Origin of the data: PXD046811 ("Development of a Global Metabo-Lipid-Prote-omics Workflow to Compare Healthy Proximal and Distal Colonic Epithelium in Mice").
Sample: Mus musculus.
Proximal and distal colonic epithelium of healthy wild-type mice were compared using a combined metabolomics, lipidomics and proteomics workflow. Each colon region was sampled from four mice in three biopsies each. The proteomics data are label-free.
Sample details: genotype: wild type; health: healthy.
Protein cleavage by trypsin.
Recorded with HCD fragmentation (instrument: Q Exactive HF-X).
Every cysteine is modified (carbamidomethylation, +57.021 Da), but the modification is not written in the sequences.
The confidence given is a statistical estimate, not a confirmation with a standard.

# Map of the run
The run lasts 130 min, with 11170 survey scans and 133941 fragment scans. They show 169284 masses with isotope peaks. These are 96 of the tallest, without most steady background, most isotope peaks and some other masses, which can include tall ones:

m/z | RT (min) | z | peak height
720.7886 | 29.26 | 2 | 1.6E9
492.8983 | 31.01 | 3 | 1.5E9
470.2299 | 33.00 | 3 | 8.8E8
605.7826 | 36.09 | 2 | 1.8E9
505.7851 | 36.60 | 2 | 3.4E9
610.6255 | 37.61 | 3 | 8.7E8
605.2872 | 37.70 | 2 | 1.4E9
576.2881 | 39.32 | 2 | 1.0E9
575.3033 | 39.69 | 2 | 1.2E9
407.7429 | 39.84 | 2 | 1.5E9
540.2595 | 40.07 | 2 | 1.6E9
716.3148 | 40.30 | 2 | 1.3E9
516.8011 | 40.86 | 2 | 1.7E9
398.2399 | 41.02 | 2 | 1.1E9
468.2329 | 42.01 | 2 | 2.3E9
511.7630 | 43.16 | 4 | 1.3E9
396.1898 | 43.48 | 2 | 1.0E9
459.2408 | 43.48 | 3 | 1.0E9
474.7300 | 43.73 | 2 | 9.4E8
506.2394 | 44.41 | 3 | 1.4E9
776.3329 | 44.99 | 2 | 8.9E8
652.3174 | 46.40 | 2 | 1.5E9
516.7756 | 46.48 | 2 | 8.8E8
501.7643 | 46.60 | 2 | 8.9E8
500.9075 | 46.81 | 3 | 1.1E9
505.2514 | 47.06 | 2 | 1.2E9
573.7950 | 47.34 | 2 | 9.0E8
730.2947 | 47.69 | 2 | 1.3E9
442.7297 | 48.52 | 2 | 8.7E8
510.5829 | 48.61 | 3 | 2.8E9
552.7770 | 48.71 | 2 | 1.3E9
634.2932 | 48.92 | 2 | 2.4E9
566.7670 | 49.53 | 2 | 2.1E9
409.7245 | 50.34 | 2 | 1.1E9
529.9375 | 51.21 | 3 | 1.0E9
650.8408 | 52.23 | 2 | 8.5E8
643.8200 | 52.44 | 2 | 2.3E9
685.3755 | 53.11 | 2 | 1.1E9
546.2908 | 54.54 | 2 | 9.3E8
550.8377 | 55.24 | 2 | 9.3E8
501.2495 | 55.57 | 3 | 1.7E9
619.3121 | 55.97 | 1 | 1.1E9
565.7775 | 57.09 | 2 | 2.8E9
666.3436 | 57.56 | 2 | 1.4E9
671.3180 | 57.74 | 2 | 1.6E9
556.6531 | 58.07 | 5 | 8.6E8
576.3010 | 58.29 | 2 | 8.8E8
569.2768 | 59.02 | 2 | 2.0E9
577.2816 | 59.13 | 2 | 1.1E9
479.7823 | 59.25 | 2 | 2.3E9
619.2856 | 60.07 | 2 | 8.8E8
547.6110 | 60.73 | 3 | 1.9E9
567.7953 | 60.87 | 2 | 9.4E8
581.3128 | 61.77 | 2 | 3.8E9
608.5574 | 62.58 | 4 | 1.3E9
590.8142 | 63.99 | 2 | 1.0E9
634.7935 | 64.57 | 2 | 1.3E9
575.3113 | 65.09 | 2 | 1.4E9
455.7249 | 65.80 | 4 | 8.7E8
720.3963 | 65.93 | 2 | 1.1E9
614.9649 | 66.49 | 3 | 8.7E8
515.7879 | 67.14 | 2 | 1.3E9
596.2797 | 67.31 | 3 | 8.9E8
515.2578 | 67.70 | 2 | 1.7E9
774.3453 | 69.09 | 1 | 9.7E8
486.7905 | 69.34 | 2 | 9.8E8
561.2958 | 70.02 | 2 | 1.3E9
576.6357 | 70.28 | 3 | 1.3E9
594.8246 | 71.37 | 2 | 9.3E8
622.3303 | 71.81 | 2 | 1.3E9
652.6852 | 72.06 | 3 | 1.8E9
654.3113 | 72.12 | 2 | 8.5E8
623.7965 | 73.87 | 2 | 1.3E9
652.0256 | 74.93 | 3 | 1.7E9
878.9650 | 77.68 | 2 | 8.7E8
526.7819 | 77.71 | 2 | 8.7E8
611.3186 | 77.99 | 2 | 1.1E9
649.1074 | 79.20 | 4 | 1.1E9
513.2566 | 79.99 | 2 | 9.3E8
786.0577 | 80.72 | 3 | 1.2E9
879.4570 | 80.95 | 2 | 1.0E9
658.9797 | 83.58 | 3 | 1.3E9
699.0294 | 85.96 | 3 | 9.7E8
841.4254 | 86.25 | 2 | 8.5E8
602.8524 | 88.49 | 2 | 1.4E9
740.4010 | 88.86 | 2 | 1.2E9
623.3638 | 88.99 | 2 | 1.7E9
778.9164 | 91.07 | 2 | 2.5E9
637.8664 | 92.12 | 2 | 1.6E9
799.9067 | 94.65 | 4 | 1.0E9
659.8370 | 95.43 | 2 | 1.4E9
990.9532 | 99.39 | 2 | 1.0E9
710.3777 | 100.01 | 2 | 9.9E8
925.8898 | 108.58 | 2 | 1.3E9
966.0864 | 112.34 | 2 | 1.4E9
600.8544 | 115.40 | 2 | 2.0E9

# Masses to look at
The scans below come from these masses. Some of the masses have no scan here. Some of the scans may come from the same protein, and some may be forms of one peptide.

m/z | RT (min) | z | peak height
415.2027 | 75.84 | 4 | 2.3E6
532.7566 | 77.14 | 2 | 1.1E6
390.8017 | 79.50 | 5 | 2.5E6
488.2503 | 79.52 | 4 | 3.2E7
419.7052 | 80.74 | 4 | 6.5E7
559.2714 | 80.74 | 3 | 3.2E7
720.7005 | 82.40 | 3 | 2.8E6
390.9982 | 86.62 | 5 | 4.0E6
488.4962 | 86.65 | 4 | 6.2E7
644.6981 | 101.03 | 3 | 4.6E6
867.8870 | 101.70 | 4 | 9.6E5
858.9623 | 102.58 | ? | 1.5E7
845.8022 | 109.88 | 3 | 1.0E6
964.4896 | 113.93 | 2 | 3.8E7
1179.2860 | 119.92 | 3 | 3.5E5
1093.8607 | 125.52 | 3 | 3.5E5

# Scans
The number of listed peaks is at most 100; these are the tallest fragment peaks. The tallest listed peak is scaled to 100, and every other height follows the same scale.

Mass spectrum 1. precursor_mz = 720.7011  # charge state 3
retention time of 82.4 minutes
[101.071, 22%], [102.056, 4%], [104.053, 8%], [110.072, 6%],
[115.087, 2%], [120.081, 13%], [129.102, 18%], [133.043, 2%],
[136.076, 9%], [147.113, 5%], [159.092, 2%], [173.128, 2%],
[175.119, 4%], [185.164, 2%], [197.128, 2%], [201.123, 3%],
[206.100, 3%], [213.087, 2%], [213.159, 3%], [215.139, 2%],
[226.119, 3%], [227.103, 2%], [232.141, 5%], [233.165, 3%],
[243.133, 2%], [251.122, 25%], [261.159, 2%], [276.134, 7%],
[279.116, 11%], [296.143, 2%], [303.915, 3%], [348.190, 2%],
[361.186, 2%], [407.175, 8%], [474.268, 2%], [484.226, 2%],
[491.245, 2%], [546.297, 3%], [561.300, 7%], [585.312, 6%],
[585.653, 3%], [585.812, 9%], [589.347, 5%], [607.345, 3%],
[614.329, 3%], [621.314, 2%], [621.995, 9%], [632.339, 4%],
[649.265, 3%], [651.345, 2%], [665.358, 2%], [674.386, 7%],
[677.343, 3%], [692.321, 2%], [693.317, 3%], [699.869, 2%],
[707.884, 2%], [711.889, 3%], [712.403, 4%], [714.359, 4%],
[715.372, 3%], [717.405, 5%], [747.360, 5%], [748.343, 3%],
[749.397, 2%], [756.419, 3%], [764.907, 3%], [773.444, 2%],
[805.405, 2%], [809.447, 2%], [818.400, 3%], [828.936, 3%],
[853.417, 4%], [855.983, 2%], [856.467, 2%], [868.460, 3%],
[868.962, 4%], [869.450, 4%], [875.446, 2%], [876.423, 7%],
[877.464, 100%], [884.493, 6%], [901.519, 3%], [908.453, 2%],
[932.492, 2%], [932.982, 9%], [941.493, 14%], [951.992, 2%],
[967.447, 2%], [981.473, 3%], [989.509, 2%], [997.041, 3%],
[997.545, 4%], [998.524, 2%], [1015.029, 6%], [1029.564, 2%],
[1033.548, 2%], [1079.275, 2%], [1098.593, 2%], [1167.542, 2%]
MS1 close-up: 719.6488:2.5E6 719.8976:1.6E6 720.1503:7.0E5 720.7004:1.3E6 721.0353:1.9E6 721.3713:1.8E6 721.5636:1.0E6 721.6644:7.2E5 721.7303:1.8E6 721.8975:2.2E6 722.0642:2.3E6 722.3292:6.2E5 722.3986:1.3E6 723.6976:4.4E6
Annotation: 175.119 y1 +R; 232.141 y2 +G; 361.186 y3 +E; 474.268 y4 +L; 561.300 y5 +S; 674.386 y6 +L; 901.519 y8 +QV; 651.345 y11²⁺ +RED; 707.884 y12²⁺ +L; 764.907 y13²⁺ +N; 828.936 y14²⁺ +Q; 877.464 y15²⁺ +P; 585.312 y15³⁺; 941.493 y16²⁺ +Q; 1015.029 y17²⁺ +F; 279.116 b2 +MF; 407.175 b3 +Q; 756.419 y7-NH3; 884.493 y8-NH3; 998.524 y9-H2O; 868.460 y15-H2O²⁺; 932.492 y16-H2O²⁺; 932.982 y16-NH3²⁺; 251.122 a2; 173.128 int(LS-CO); 185.164 int(VL-CO); 201.123 int(LS); 213.159 int(VL); 215.139 int(LE-CO); 226.119 int(QP); 243.133 int(LE); 276.134 int(FQ); 101.071 immonium Q; 102.056 immonium E; 104.053 immonium M; 120.081 immonium F; 868.962 y15-H2O²⁺ 13C
Assignment: MFQPQNLREDQVLSLEGR, confident

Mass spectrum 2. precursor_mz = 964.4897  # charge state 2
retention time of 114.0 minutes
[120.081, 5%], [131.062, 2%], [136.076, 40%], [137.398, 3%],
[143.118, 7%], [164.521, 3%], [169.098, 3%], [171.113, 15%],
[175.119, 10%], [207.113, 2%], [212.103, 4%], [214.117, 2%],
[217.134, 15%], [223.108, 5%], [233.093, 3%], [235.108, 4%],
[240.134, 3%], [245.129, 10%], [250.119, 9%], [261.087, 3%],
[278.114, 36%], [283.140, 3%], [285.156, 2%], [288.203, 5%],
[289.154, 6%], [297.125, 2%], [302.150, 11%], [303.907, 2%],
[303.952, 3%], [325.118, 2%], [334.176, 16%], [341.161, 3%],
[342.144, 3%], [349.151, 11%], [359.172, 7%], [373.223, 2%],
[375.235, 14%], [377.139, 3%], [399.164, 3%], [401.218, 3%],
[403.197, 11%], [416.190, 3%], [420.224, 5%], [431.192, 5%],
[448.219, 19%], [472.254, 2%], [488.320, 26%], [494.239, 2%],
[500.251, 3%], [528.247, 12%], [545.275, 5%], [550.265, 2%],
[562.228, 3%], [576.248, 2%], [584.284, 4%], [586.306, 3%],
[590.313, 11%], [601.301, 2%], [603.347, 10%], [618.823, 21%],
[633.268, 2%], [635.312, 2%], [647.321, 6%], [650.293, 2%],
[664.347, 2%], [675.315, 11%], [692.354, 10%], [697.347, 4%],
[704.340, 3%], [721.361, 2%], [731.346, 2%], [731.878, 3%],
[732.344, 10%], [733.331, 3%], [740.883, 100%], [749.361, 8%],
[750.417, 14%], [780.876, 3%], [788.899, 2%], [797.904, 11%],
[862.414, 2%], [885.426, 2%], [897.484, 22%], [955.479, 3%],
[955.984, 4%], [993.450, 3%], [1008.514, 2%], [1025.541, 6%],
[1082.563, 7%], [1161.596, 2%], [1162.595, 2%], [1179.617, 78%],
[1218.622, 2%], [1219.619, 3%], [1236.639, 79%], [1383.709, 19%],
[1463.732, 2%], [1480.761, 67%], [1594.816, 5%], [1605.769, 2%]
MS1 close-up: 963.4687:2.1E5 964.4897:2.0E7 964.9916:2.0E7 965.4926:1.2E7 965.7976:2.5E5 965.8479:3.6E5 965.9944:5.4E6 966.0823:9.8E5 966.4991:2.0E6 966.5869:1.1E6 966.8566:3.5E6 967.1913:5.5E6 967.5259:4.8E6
Annotation: 175.119 y1 +R; 288.203 y2 +I; 375.235 y3 +S; 488.320 y4 +L; 603.347 y5 +D; 750.417 y6 +F; 897.484 y7 +F; 1025.541 y8 +Q; 1082.563 y9 +G; 1179.617 y10 +P; 590.313 y10²⁺; 1236.639 y11 +G; 618.823 y11²⁺; 1383.709 y12 +F; 1480.761 y13 +P; 740.883 y13²⁺; 1594.816 y14 +N; 797.904 y14²⁺; 171.113 b2 +VA; 334.176 b3 +Y; 448.219 b4 +N; 545.275 b5 +P; 749.361 b7 +FG; 1008.514 y8-NH3; 1161.596 y10-H2O; 1162.595 y10-NH3; 1218.622 y11-H2O; 1219.619 y11-NH3; 1463.732 y13-NH3; 731.878 y13-H2O²⁺; 788.899 y14-H2O²⁺; 431.192 b4-NH3; 528.247 b5-NH3; 675.315 b6-NH3; 731.346 b7-H2O; 885.426 b9-H2O; 143.118 a2; 420.224 a4; 955.479 parent-H2O²⁺; 955.984 parent-NH3²⁺; 207.113 int(AY-CO); 212.103 int(NP); 217.134 int(PF-CO); 235.108 int(AY); 245.129 int(PF); 250.119 int(YN-CO); 278.114 int(YN); 283.140 int(PGQ); 302.150 int(PFG); 349.151 int(AYN); 359.172 int(NPF); 584.284 int(PFGPGQ); 120.081 immonium F; 136.076 immonium Y
Assignment: VAYNPFGPGQFFDLSIR, confident

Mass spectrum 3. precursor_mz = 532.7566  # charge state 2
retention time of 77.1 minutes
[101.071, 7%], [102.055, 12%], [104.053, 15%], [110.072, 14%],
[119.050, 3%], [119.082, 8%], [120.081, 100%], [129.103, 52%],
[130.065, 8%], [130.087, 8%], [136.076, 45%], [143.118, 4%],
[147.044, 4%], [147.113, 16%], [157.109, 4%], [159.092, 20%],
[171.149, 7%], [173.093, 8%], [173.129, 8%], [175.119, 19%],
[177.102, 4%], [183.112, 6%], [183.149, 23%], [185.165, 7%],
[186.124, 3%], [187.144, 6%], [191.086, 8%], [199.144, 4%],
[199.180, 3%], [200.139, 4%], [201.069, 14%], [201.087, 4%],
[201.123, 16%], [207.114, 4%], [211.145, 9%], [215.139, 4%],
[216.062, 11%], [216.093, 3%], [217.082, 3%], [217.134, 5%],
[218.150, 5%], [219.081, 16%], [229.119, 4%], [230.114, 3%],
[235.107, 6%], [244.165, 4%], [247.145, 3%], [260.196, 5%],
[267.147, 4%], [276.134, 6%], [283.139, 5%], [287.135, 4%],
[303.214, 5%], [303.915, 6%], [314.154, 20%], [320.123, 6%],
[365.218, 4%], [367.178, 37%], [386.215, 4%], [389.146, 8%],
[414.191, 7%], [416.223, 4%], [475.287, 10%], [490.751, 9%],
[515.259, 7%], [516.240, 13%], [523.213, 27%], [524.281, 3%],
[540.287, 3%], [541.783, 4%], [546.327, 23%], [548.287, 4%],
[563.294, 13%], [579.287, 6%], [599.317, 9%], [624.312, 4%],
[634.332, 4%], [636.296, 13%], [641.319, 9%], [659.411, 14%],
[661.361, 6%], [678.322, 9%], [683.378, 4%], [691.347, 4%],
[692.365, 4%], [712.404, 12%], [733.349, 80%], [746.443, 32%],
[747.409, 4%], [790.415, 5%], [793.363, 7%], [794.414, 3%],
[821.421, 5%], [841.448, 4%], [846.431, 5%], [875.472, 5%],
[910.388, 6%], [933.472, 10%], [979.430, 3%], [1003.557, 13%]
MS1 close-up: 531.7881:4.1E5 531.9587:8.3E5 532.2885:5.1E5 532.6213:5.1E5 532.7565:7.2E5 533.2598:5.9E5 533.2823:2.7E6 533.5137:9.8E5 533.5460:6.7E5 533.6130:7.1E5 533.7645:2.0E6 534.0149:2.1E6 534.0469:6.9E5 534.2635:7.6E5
Annotation: 175.119 y1 +R; 523.213 y4 +GMC; 636.296 y5 +I; 733.349 y6 +P; 367.178 y6²⁺; 846.431 y7 +L; 933.472 y8 +S; 219.081 b2 +MS; 599.317 b6; 157.109 y1-H2O; 201.069 b2-H2O; 314.154 b3-H2O; 191.086 a2; 104.053 immonium M
Assignment: MSLPIGMCR, confident

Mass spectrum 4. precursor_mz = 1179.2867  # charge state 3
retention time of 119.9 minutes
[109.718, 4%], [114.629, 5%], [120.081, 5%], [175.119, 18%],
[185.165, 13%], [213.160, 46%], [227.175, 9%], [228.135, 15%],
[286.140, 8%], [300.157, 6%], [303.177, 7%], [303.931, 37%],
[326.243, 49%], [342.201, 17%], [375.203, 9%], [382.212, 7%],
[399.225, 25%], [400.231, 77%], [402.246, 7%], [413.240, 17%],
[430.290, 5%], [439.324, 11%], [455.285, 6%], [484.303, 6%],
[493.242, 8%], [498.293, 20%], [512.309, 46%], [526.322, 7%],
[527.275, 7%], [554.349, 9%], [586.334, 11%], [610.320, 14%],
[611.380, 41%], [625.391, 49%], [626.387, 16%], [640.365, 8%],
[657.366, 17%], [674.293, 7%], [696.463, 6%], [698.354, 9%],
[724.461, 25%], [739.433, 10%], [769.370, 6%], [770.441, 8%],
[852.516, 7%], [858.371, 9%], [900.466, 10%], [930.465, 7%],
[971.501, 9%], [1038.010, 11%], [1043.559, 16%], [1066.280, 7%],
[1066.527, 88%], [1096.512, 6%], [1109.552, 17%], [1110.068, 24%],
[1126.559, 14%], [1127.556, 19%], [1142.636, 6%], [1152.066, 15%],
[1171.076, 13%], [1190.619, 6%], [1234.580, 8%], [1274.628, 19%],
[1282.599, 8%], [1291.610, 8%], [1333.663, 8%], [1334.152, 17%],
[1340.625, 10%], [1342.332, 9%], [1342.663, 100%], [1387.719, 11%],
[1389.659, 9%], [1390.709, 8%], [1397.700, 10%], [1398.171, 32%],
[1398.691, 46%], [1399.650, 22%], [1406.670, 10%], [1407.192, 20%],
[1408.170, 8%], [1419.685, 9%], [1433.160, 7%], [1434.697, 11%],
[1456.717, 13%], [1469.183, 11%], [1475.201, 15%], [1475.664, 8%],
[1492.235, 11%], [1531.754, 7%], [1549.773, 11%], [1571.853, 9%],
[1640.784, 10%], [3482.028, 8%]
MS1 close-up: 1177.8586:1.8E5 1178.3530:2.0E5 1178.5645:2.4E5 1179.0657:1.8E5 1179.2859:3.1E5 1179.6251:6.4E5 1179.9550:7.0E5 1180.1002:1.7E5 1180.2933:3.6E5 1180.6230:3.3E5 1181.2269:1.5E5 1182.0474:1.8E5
Annotation: 175.119 y1 +R; 303.177 y3 +GA; 400.231 y4 +P; 586.334 y6 +SV; 657.366 y7 +A; 770.441 y8 +I; 930.465 y9 +C; 1043.559 y10 +L; 1142.636 y11 +V; 1640.784 y15; 1038.010 y19²⁺; 1152.066 y21²⁺ +LD; 1342.663 y25²⁺; 1406.670 y26²⁺ +Q; 213.160 b2 +VI; 326.243 b3 +I; 439.324 b4 +I; 554.349 b5 +D; 625.391 b6 +A; 724.461 b7 +V; 852.516 b8 +Q; 1333.663 y25-H2O²⁺; 1334.152 y25-NH3²⁺; 1397.700 y26-H2O²⁺; 1398.171 y26-NH3²⁺; 185.165 a2; 696.463 a7; 286.140 int(DAV); 300.157 int(IDA); 342.201 int(IID); 399.225 int(IDAV); 413.240 int(IIDA); 455.285 int(IIID); 610.320 int(PGNILD); 120.081 immonium F
Assignment: VIIIDAVQPGNILDSFTVCNSHVLCIASVPGAR, confident
Likely also present: DLSSAEAILALFPENFHQNLK/2 at m/z 1179.11, with 674.293 b7; 900.466 b9; 971.501 b10; 1126.559 y9

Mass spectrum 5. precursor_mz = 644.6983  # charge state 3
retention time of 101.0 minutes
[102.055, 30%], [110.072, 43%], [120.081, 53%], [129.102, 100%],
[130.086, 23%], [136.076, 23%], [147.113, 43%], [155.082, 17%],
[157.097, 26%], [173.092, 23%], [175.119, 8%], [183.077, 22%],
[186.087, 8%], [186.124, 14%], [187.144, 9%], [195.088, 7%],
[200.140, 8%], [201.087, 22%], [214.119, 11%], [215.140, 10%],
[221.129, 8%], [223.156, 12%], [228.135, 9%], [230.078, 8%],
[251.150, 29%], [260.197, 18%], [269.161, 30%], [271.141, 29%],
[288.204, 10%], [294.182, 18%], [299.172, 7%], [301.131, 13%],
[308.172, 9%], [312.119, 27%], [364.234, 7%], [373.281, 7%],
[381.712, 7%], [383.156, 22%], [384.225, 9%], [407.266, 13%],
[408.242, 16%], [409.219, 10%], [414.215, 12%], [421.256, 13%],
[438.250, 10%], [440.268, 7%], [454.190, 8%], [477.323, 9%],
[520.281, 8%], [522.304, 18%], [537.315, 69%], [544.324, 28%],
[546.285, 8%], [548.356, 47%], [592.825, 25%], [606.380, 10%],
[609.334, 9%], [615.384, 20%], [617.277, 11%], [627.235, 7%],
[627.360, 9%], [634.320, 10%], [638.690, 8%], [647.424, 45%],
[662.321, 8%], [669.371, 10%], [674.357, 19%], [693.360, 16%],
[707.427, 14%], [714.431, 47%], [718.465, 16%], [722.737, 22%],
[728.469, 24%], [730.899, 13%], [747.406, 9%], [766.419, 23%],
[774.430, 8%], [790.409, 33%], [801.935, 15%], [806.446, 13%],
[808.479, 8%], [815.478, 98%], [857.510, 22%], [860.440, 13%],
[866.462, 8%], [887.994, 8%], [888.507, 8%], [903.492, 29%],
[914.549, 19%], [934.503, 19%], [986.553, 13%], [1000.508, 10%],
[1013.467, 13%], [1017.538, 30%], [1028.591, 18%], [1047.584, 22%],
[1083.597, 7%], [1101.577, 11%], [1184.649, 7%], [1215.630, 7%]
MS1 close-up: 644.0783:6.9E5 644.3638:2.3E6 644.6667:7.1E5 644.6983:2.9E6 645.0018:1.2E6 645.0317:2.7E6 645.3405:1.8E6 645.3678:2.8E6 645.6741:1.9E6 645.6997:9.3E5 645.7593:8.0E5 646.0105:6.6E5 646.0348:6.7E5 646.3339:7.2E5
Annotation: 147.113 y1 +K; 260.197 y2 +L; 373.281 y3 +L; 187.144 y3²⁺; 615.384 y5 +NQ; 728.469 y6 +L; 857.510 y7 +E; 251.150 b2 +HI; 364.234 b3 +L; 477.323 b4 +L; 548.356 b5 +A; 647.424 b6 +V; 718.465 b7 +A; 129.102 y1-H2O; 130.086 y1-NH3; 815.478 b8-NH3; 408.242 b8-NH3²⁺; 223.156 a2; 102.055 immonium E; 110.072 immonium H
Assignment: HILLAVANDQELNQLLK, fairly confident
Likely also present: GVNLKDYLNVTAVHLFK/3 at m/z 644.36, with 157.097 b2; 271.141 b3; 294.182 y2; 384.225 b4; 407.266 y3; 544.324 y4; 714.431 y6; 790.409 b7; 903.492 b8; 914.549 y8; 1017.538 b9; 1028.591 y9

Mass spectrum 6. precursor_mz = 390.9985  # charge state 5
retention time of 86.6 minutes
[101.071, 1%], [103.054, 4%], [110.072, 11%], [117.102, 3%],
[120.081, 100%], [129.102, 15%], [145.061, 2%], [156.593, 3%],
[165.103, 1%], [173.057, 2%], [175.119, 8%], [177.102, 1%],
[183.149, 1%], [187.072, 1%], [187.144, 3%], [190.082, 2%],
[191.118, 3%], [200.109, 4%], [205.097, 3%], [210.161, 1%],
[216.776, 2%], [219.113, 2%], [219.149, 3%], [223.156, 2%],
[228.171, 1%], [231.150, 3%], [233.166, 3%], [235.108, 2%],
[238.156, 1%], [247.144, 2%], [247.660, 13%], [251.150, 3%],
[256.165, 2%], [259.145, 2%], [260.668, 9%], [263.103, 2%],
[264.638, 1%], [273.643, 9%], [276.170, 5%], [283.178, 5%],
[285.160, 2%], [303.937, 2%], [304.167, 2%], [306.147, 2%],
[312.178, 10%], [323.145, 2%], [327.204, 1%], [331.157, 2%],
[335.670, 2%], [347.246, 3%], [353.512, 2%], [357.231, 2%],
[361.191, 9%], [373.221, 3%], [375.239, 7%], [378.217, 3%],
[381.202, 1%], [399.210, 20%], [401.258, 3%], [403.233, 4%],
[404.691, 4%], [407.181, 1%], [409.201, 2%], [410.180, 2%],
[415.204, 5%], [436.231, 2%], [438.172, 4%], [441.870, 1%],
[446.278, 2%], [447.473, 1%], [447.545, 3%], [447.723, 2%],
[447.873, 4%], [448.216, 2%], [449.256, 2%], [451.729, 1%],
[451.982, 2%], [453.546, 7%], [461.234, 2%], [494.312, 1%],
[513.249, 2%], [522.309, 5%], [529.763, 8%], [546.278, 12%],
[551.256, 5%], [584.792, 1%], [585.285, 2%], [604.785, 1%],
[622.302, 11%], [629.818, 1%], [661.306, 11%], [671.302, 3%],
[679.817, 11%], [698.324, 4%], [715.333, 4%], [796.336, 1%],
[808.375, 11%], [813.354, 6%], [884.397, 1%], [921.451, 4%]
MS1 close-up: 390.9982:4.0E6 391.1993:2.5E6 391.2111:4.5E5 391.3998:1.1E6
Annotation: 175.119 y1 +R; 312.178 y2 +H; 156.593 y2²⁺; 399.210 y3 +S; 200.109 y3²⁺; 546.278 y4 +F; 273.643 y4²⁺; 661.306 y5 +D; 331.157 y5²⁺; 808.375 y6 +F; 404.691 y6²⁺; 921.451 y7 +L; 461.234 y7²⁺; 529.763 y8²⁺ +H; 353.512 y8³⁺; 622.302 y10²⁺ +GQ; 415.204 y10³⁺; 679.817 y11²⁺ +N(+0.98); 453.546 y11³⁺; 715.333 y12²⁺ +A; 276.170 b2 +FK; 375.239 b3 +V; 522.309 b4 +F; 381.202 y3-H2O; 264.638 y4-H2O²⁺; 584.792 y9-H2O²⁺; 585.285 y9-NH3²⁺; 671.302 y11-NH3²⁺; 259.145 b2-NH3; 357.231 b3-H2O; 347.246 a3; 494.312 a4; 145.061 int(N(+0.98)G-CO); 173.057 int(N(+0.98)G); 187.072 int(AN(+0.98)); 191.118 int(FA-CO); 219.113 int(FA); 219.149 int(VF-CO); 223.156 int(HL-CO); 228.171 int(KV); 235.108 int(FS); 247.144 int(VF); 251.150 int(HL); 263.103 int(FD); 323.145 int(GQH); 436.231 int(GQHL); 438.172 int(N(+0.98)GQH); 446.278 int(KVFA); 513.249 int(HLFD); 101.071 immonium Q; 110.072 immonium H; 120.081 immonium F
Assignment: FKVFAN(+0.98)GQHLFDFSHR, confident

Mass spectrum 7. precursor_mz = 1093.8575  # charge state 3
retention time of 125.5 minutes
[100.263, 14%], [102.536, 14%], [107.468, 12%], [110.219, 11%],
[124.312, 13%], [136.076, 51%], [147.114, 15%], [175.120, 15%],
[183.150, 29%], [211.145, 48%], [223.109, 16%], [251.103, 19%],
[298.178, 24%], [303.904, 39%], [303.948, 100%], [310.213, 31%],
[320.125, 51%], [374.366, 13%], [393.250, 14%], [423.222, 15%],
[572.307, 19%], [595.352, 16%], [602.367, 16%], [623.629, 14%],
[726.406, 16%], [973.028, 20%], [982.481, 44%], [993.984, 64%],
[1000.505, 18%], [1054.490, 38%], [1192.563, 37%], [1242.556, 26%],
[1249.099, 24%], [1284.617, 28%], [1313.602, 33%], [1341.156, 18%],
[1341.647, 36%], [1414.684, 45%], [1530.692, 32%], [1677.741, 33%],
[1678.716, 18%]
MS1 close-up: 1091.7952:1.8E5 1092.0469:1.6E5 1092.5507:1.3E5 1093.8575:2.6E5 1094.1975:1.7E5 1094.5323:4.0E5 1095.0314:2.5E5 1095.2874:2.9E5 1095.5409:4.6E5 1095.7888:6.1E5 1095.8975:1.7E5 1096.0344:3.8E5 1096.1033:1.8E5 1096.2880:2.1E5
Annotation: 175.120 y1 +R; 602.367 y6; 982.481 y9 +GCY; 1242.556 y11 +EM; 1313.602 y12 +A; 1192.563 y22²⁺; 1249.099 y23²⁺ +L; 1284.617 y24²⁺ +A; 1341.647 y25²⁺ +N; 251.103 b2 +YS; 320.125 b3-H2O; 223.109 a2; 136.076 immonium Y
Assignment: YSSIFNALFTN(+0.98)AHGESLLAEMGCYGLGVTR, leaning

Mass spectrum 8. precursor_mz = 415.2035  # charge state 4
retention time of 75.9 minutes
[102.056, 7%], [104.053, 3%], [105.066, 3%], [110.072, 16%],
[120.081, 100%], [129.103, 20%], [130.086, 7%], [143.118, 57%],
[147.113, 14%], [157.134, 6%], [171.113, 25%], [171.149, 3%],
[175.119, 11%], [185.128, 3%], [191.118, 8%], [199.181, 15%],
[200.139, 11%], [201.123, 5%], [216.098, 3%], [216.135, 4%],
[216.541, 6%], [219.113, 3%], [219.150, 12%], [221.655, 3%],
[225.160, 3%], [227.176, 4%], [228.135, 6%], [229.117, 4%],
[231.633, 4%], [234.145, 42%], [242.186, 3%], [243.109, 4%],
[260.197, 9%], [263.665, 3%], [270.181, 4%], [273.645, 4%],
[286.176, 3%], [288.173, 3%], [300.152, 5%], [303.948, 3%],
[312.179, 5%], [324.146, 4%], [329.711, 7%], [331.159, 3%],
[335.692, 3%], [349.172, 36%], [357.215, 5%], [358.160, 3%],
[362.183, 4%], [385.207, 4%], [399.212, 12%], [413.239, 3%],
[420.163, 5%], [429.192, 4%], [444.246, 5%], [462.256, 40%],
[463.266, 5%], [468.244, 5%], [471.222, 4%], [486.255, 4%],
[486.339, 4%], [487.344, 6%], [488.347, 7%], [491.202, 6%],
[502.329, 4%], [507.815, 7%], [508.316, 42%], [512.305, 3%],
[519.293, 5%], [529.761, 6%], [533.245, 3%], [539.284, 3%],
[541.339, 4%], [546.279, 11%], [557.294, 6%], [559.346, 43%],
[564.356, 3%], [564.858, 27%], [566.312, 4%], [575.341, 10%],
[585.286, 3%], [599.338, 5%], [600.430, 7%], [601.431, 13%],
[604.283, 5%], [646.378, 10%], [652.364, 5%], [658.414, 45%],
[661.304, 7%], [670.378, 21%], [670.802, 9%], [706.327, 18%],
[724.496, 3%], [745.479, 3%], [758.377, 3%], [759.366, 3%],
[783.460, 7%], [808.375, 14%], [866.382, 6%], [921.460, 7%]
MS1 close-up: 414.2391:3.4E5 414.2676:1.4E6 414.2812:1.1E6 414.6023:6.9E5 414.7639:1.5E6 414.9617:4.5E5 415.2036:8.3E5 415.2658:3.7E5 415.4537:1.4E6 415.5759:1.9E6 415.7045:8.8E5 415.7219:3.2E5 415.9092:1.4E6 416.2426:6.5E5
Annotation: 175.119 y1 +R; 312.179 y2 +H; 399.212 y3 +S; 546.279 y4 +F; 273.645 y4²⁺; 661.304 y5 +D; 331.159 y5²⁺; 808.375 y6 +F; 921.460 y7 +L; 529.761 y8²⁺ +H; 670.802 y11²⁺ +N(-17.03)GQ; 706.327 y12²⁺ +A; 471.222 y12³⁺; 585.286 y9-NH3²⁺; 219.150 a2; 420.163 int(N(-17.03)GQH); 110.072 immonium H; 120.081 immonium F
Assignment: VFAN(-17.03)GQHLFDFSHR, tentative; else VFANGQ(-17.03)HLFDFSHR, doubtful

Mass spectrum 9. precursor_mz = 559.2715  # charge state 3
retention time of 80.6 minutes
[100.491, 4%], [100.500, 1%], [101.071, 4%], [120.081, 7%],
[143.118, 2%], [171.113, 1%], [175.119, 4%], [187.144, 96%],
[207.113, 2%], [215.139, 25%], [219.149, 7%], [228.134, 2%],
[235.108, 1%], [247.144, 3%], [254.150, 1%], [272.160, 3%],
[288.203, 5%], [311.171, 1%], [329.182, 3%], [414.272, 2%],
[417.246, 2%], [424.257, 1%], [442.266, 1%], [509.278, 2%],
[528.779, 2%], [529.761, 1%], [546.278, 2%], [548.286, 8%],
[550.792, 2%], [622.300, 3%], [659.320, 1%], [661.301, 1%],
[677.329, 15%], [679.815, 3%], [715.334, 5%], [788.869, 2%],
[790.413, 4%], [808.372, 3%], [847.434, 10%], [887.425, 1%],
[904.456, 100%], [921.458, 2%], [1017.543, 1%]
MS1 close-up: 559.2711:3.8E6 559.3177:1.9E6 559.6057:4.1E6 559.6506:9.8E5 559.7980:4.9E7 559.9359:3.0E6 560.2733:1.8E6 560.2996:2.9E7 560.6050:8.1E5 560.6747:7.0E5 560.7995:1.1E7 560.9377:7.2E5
Compared with scan 6, this peptide measures about 275.16 Da lighter. The peaks in common include that scan's y4, y5, y6, y7, y8²⁺, y10²⁺, y11²⁺ and y12²⁺. Moved by the same mass: scan 6's b4 to 247.144 (b2 here).
Annotation: 175.119 y1 +R; 546.278 y4 +FSH; 661.301 y5 +D; 808.372 y6 +F; 921.458 y7 +L; 529.761 y8²⁺ +H; 622.300 y10²⁺ +GQ; 679.815 y11²⁺ +N(+0.98); 715.334 y12²⁺ +A; 788.869 y13²⁺ +F; 247.144 b2 +VF; 219.149 a2; 101.071 immonium Q; 120.081 immonium F
Assignment: VFAN(+0.98)GQHLFDFSHR, fairly confident

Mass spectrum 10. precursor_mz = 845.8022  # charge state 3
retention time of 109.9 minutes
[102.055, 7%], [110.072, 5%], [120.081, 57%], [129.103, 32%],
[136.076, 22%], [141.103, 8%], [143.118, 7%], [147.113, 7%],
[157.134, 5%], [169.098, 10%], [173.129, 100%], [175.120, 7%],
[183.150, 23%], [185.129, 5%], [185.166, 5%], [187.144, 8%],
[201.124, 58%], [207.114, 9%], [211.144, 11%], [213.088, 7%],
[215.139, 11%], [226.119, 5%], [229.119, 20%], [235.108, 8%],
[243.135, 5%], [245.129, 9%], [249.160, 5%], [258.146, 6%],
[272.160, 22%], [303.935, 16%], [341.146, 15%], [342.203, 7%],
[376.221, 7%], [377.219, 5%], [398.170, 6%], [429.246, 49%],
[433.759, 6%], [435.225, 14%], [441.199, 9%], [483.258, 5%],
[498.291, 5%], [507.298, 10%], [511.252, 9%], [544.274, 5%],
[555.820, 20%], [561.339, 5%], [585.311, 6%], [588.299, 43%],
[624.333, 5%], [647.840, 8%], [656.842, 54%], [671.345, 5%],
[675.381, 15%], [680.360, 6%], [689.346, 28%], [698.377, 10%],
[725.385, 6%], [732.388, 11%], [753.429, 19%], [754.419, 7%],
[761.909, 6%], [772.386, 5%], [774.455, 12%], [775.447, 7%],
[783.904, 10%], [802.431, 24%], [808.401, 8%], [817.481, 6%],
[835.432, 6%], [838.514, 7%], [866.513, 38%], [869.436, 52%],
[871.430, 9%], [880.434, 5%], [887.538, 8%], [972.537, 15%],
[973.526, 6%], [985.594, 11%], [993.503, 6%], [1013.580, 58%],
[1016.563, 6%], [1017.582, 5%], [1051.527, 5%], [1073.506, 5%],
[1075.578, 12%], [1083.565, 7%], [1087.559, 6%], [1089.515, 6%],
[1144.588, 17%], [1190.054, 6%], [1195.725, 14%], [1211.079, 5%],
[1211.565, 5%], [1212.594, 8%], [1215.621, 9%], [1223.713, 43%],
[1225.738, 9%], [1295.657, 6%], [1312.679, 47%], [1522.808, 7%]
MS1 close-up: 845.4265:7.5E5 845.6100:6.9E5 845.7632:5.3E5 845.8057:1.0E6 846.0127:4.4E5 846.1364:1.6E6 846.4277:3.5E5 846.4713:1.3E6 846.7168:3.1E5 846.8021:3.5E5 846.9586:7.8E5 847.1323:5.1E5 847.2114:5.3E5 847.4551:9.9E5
Annotation: 147.113 y1 +K; 376.221 y3 +TQ; 588.299 y5 +PD; 689.346 y6 +T; 802.431 y7 +L; 972.537 y9 +GL; 1087.559 y10 +D; 1144.588 y11 +G; 1215.621 y12 +A; 1312.679 y13 +P; 656.842 y13²⁺; 1522.808 y15 +PL; 761.909 y15²⁺; 753.429 b7; 377.219 b7²⁺; 866.513 b8 +I; 433.759 b8²⁺; 1013.580 b9 +F; 507.298 b9²⁺; 555.820 b10²⁺ +P; 1223.713 b11 +L; 129.103 y1-H2O; 258.146 y2-NH3; 671.345 y6-H2O; 1295.657 y13-NH3; 647.840 y13-H2O²⁺; 498.291 b9-H2O²⁺; 102.055 a1; 838.514 a8; 1195.725 a11; 226.119 int(PAG); 341.146 int(PAGD); 398.170 int(PAGDG); 511.252 int(PAGDGL); 120.081 immonium F
Assignment: ERPISLGIFPLPAGDGLLTPDTQK, confident

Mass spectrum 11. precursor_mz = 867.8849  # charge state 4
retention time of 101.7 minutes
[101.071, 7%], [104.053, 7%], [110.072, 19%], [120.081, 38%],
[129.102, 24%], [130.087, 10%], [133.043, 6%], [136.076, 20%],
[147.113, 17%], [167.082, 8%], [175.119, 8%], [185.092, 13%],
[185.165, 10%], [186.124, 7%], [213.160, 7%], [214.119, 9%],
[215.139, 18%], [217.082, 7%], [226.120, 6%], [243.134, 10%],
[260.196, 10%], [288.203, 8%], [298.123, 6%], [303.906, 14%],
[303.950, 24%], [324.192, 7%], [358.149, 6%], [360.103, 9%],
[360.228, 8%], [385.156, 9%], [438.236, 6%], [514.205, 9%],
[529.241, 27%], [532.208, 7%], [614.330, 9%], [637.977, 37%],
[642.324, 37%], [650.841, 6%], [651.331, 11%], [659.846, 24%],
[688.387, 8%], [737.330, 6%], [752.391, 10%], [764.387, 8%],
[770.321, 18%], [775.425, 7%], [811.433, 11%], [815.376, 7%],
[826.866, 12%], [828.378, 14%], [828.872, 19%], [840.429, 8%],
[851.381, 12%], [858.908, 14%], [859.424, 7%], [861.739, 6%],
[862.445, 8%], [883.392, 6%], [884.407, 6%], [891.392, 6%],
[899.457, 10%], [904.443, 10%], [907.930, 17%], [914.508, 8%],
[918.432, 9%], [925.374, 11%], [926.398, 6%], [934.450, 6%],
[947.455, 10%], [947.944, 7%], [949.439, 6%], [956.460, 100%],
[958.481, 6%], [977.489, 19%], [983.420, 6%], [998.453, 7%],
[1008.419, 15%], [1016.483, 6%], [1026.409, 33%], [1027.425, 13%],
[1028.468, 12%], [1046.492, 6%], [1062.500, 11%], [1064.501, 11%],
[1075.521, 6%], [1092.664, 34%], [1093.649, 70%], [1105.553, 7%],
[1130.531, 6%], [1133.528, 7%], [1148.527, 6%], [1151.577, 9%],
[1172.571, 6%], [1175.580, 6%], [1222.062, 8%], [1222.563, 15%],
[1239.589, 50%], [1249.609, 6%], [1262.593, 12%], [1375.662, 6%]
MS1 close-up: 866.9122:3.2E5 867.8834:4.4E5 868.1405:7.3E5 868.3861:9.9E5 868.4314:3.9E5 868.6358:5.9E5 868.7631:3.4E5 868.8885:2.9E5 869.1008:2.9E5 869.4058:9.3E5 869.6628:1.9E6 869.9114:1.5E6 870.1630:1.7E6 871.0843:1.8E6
Annotation: 147.113 y1 +K; 260.196 y2 +L; 907.930 y15²⁺; 956.460 y16²⁺ +P; 637.977 y16³⁺; 1064.501 y18²⁺ +SE; 1222.062 y21²⁺ +PSM; 358.149 b3 +GYH; 925.374 b7; 1026.409 b8 +T; 129.102 y1-H2O; 130.087 y1-NH3; 947.455 y16-H2O²⁺; 947.944 y16-NH3²⁺; 1008.419 b8-H2O; 770.321 b13-H2O²⁺; 532.208 int(PSMSE); 104.053 immonium M; 110.072 immonium H; 133.043 immonium C(cam); 136.076 immonium Y; 1222.563 y21²⁺ 13C
Assignment: GYHMYCLTPSMSEPPEGSWSCHLCLDLLK, fairly confident

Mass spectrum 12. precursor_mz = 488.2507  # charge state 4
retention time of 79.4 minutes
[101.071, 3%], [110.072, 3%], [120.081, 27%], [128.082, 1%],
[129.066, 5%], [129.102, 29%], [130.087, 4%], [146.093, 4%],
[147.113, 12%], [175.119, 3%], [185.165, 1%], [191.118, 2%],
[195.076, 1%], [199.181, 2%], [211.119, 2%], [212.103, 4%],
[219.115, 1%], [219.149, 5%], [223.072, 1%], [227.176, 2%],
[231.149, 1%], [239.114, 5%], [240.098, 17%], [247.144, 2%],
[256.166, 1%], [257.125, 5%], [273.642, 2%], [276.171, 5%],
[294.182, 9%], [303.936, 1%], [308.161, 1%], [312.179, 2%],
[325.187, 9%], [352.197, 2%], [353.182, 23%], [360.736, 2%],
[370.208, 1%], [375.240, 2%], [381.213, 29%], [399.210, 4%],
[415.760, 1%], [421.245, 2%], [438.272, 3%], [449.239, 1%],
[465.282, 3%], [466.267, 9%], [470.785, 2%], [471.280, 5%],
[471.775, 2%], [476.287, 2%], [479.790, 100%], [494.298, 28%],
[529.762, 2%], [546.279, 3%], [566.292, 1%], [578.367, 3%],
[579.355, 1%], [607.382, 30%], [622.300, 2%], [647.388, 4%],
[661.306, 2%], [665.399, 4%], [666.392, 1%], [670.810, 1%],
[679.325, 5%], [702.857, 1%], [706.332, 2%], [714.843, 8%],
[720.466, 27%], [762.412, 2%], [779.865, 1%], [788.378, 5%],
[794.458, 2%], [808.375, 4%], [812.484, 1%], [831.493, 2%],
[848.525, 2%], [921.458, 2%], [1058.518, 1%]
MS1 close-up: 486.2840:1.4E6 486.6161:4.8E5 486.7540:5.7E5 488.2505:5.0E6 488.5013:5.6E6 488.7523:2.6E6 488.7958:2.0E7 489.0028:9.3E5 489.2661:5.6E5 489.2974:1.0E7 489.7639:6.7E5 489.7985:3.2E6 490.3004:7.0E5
Against scan 6, the neutral mass is about 0.98 Da lighter. Recurring here: that scan's y3, y4, y4²⁺, y5, y6, y7, y8²⁺ and y10²⁺. Moved by the same mass, divided by the ion's charge: scan 6's y11²⁺ to 679.325, y12²⁺ to 714.843.
Annotation: 175.119 y1 +R; 312.179 y2 +H; 399.210 y3 +S; 546.279 y4 +F; 273.642 y4²⁺; 661.306 y5 +D; 808.375 y6 +F; 921.458 y7 +L; 1058.518 y8 +H; 529.762 y8²⁺; 622.300 y10²⁺ +GQ; 679.325 y11²⁺ +N; 714.843 y12²⁺ +A; 788.378 y13²⁺ +F; 276.171 b2 +FK; 375.240 b3 +V; 702.857 b12²⁺; 670.810 y11-NH3²⁺; 706.332 y12-NH3²⁺; 779.865 y13-NH3²⁺; 101.071 immonium Q; 110.072 immonium H; 120.081 immonium F
Assignment: FKVFANGQHLFDFSHR, confident
Likely also present: QQILLSFK/2 at m/z 488.80, with 147.113 y1; 257.125 b2; 294.182 y2; 370.208 b3; 381.213 y3; 494.298 y4; 607.382 y5; 720.466 y6; 848.525 y7

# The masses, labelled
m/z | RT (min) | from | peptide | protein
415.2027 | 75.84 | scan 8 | VFAN(-17.03)GQHLFDFSHR (only a guess) | Lgals4, if the peptide is right
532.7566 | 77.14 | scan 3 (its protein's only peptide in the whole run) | MSLPIGMCR | P33monox (rests on one peptide)
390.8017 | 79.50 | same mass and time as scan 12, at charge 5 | FKVFANGQHLFDFSHR | Lgals4
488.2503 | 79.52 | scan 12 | FKVFANGQHLFDFSHR | Lgals4
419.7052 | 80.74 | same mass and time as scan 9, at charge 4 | VFAN(+0.98)GQHLFDFSHR | Lgals4
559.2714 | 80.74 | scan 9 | VFAN(+0.98)GQHLFDFSHR | Lgals4
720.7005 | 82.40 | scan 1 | MFQPQNLREDQVLSLEGR | Pars2
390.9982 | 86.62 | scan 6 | FKVFAN(+0.98)GQHLFDFSHR | Lgals4
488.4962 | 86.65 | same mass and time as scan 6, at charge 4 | FKVFAN(+0.98)GQHLFDFSHR | Lgals4
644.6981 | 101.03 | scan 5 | HILLAVANDQELNQLLK | a variant or close relative of Macroh2a2
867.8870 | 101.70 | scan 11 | GYHMYCLTPSMSEPPEGSWSCHLCLDLLK | Dpf2
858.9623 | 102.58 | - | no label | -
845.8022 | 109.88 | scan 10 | ERPISLGIFPLPAGDGLLTPDTQK | Spag9
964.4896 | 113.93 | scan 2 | VAYNPFGPGQFFDLSIR | Lgals4 (or a close relative)
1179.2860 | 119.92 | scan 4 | VIIIDAVQPGNILDSFTVCNSHVLCIASVPGAR | Spag9
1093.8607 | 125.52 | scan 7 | YSSIFNALFTN(+0.98)AHGESLLAEMGCYGLGVTR (uncertain) | Pars2, if the peptide is right

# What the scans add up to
- Scans 2, 6, 9 and 12: 3 peptides of Galectin-4 (Lgals4, Q8K419). These scans cover residues 266-282 and 288-303 of its 326 residues. 1 of the peptides could also come from a close relative. Scan 8 may belong here too.
- Scans 4 and 10: 2 peptides of C-Jun-amino-terminal kinase-interacting protein 4 (Spag9, Q58A65). These scans cover residues 199-222 and 770-802 of its 1321 residues.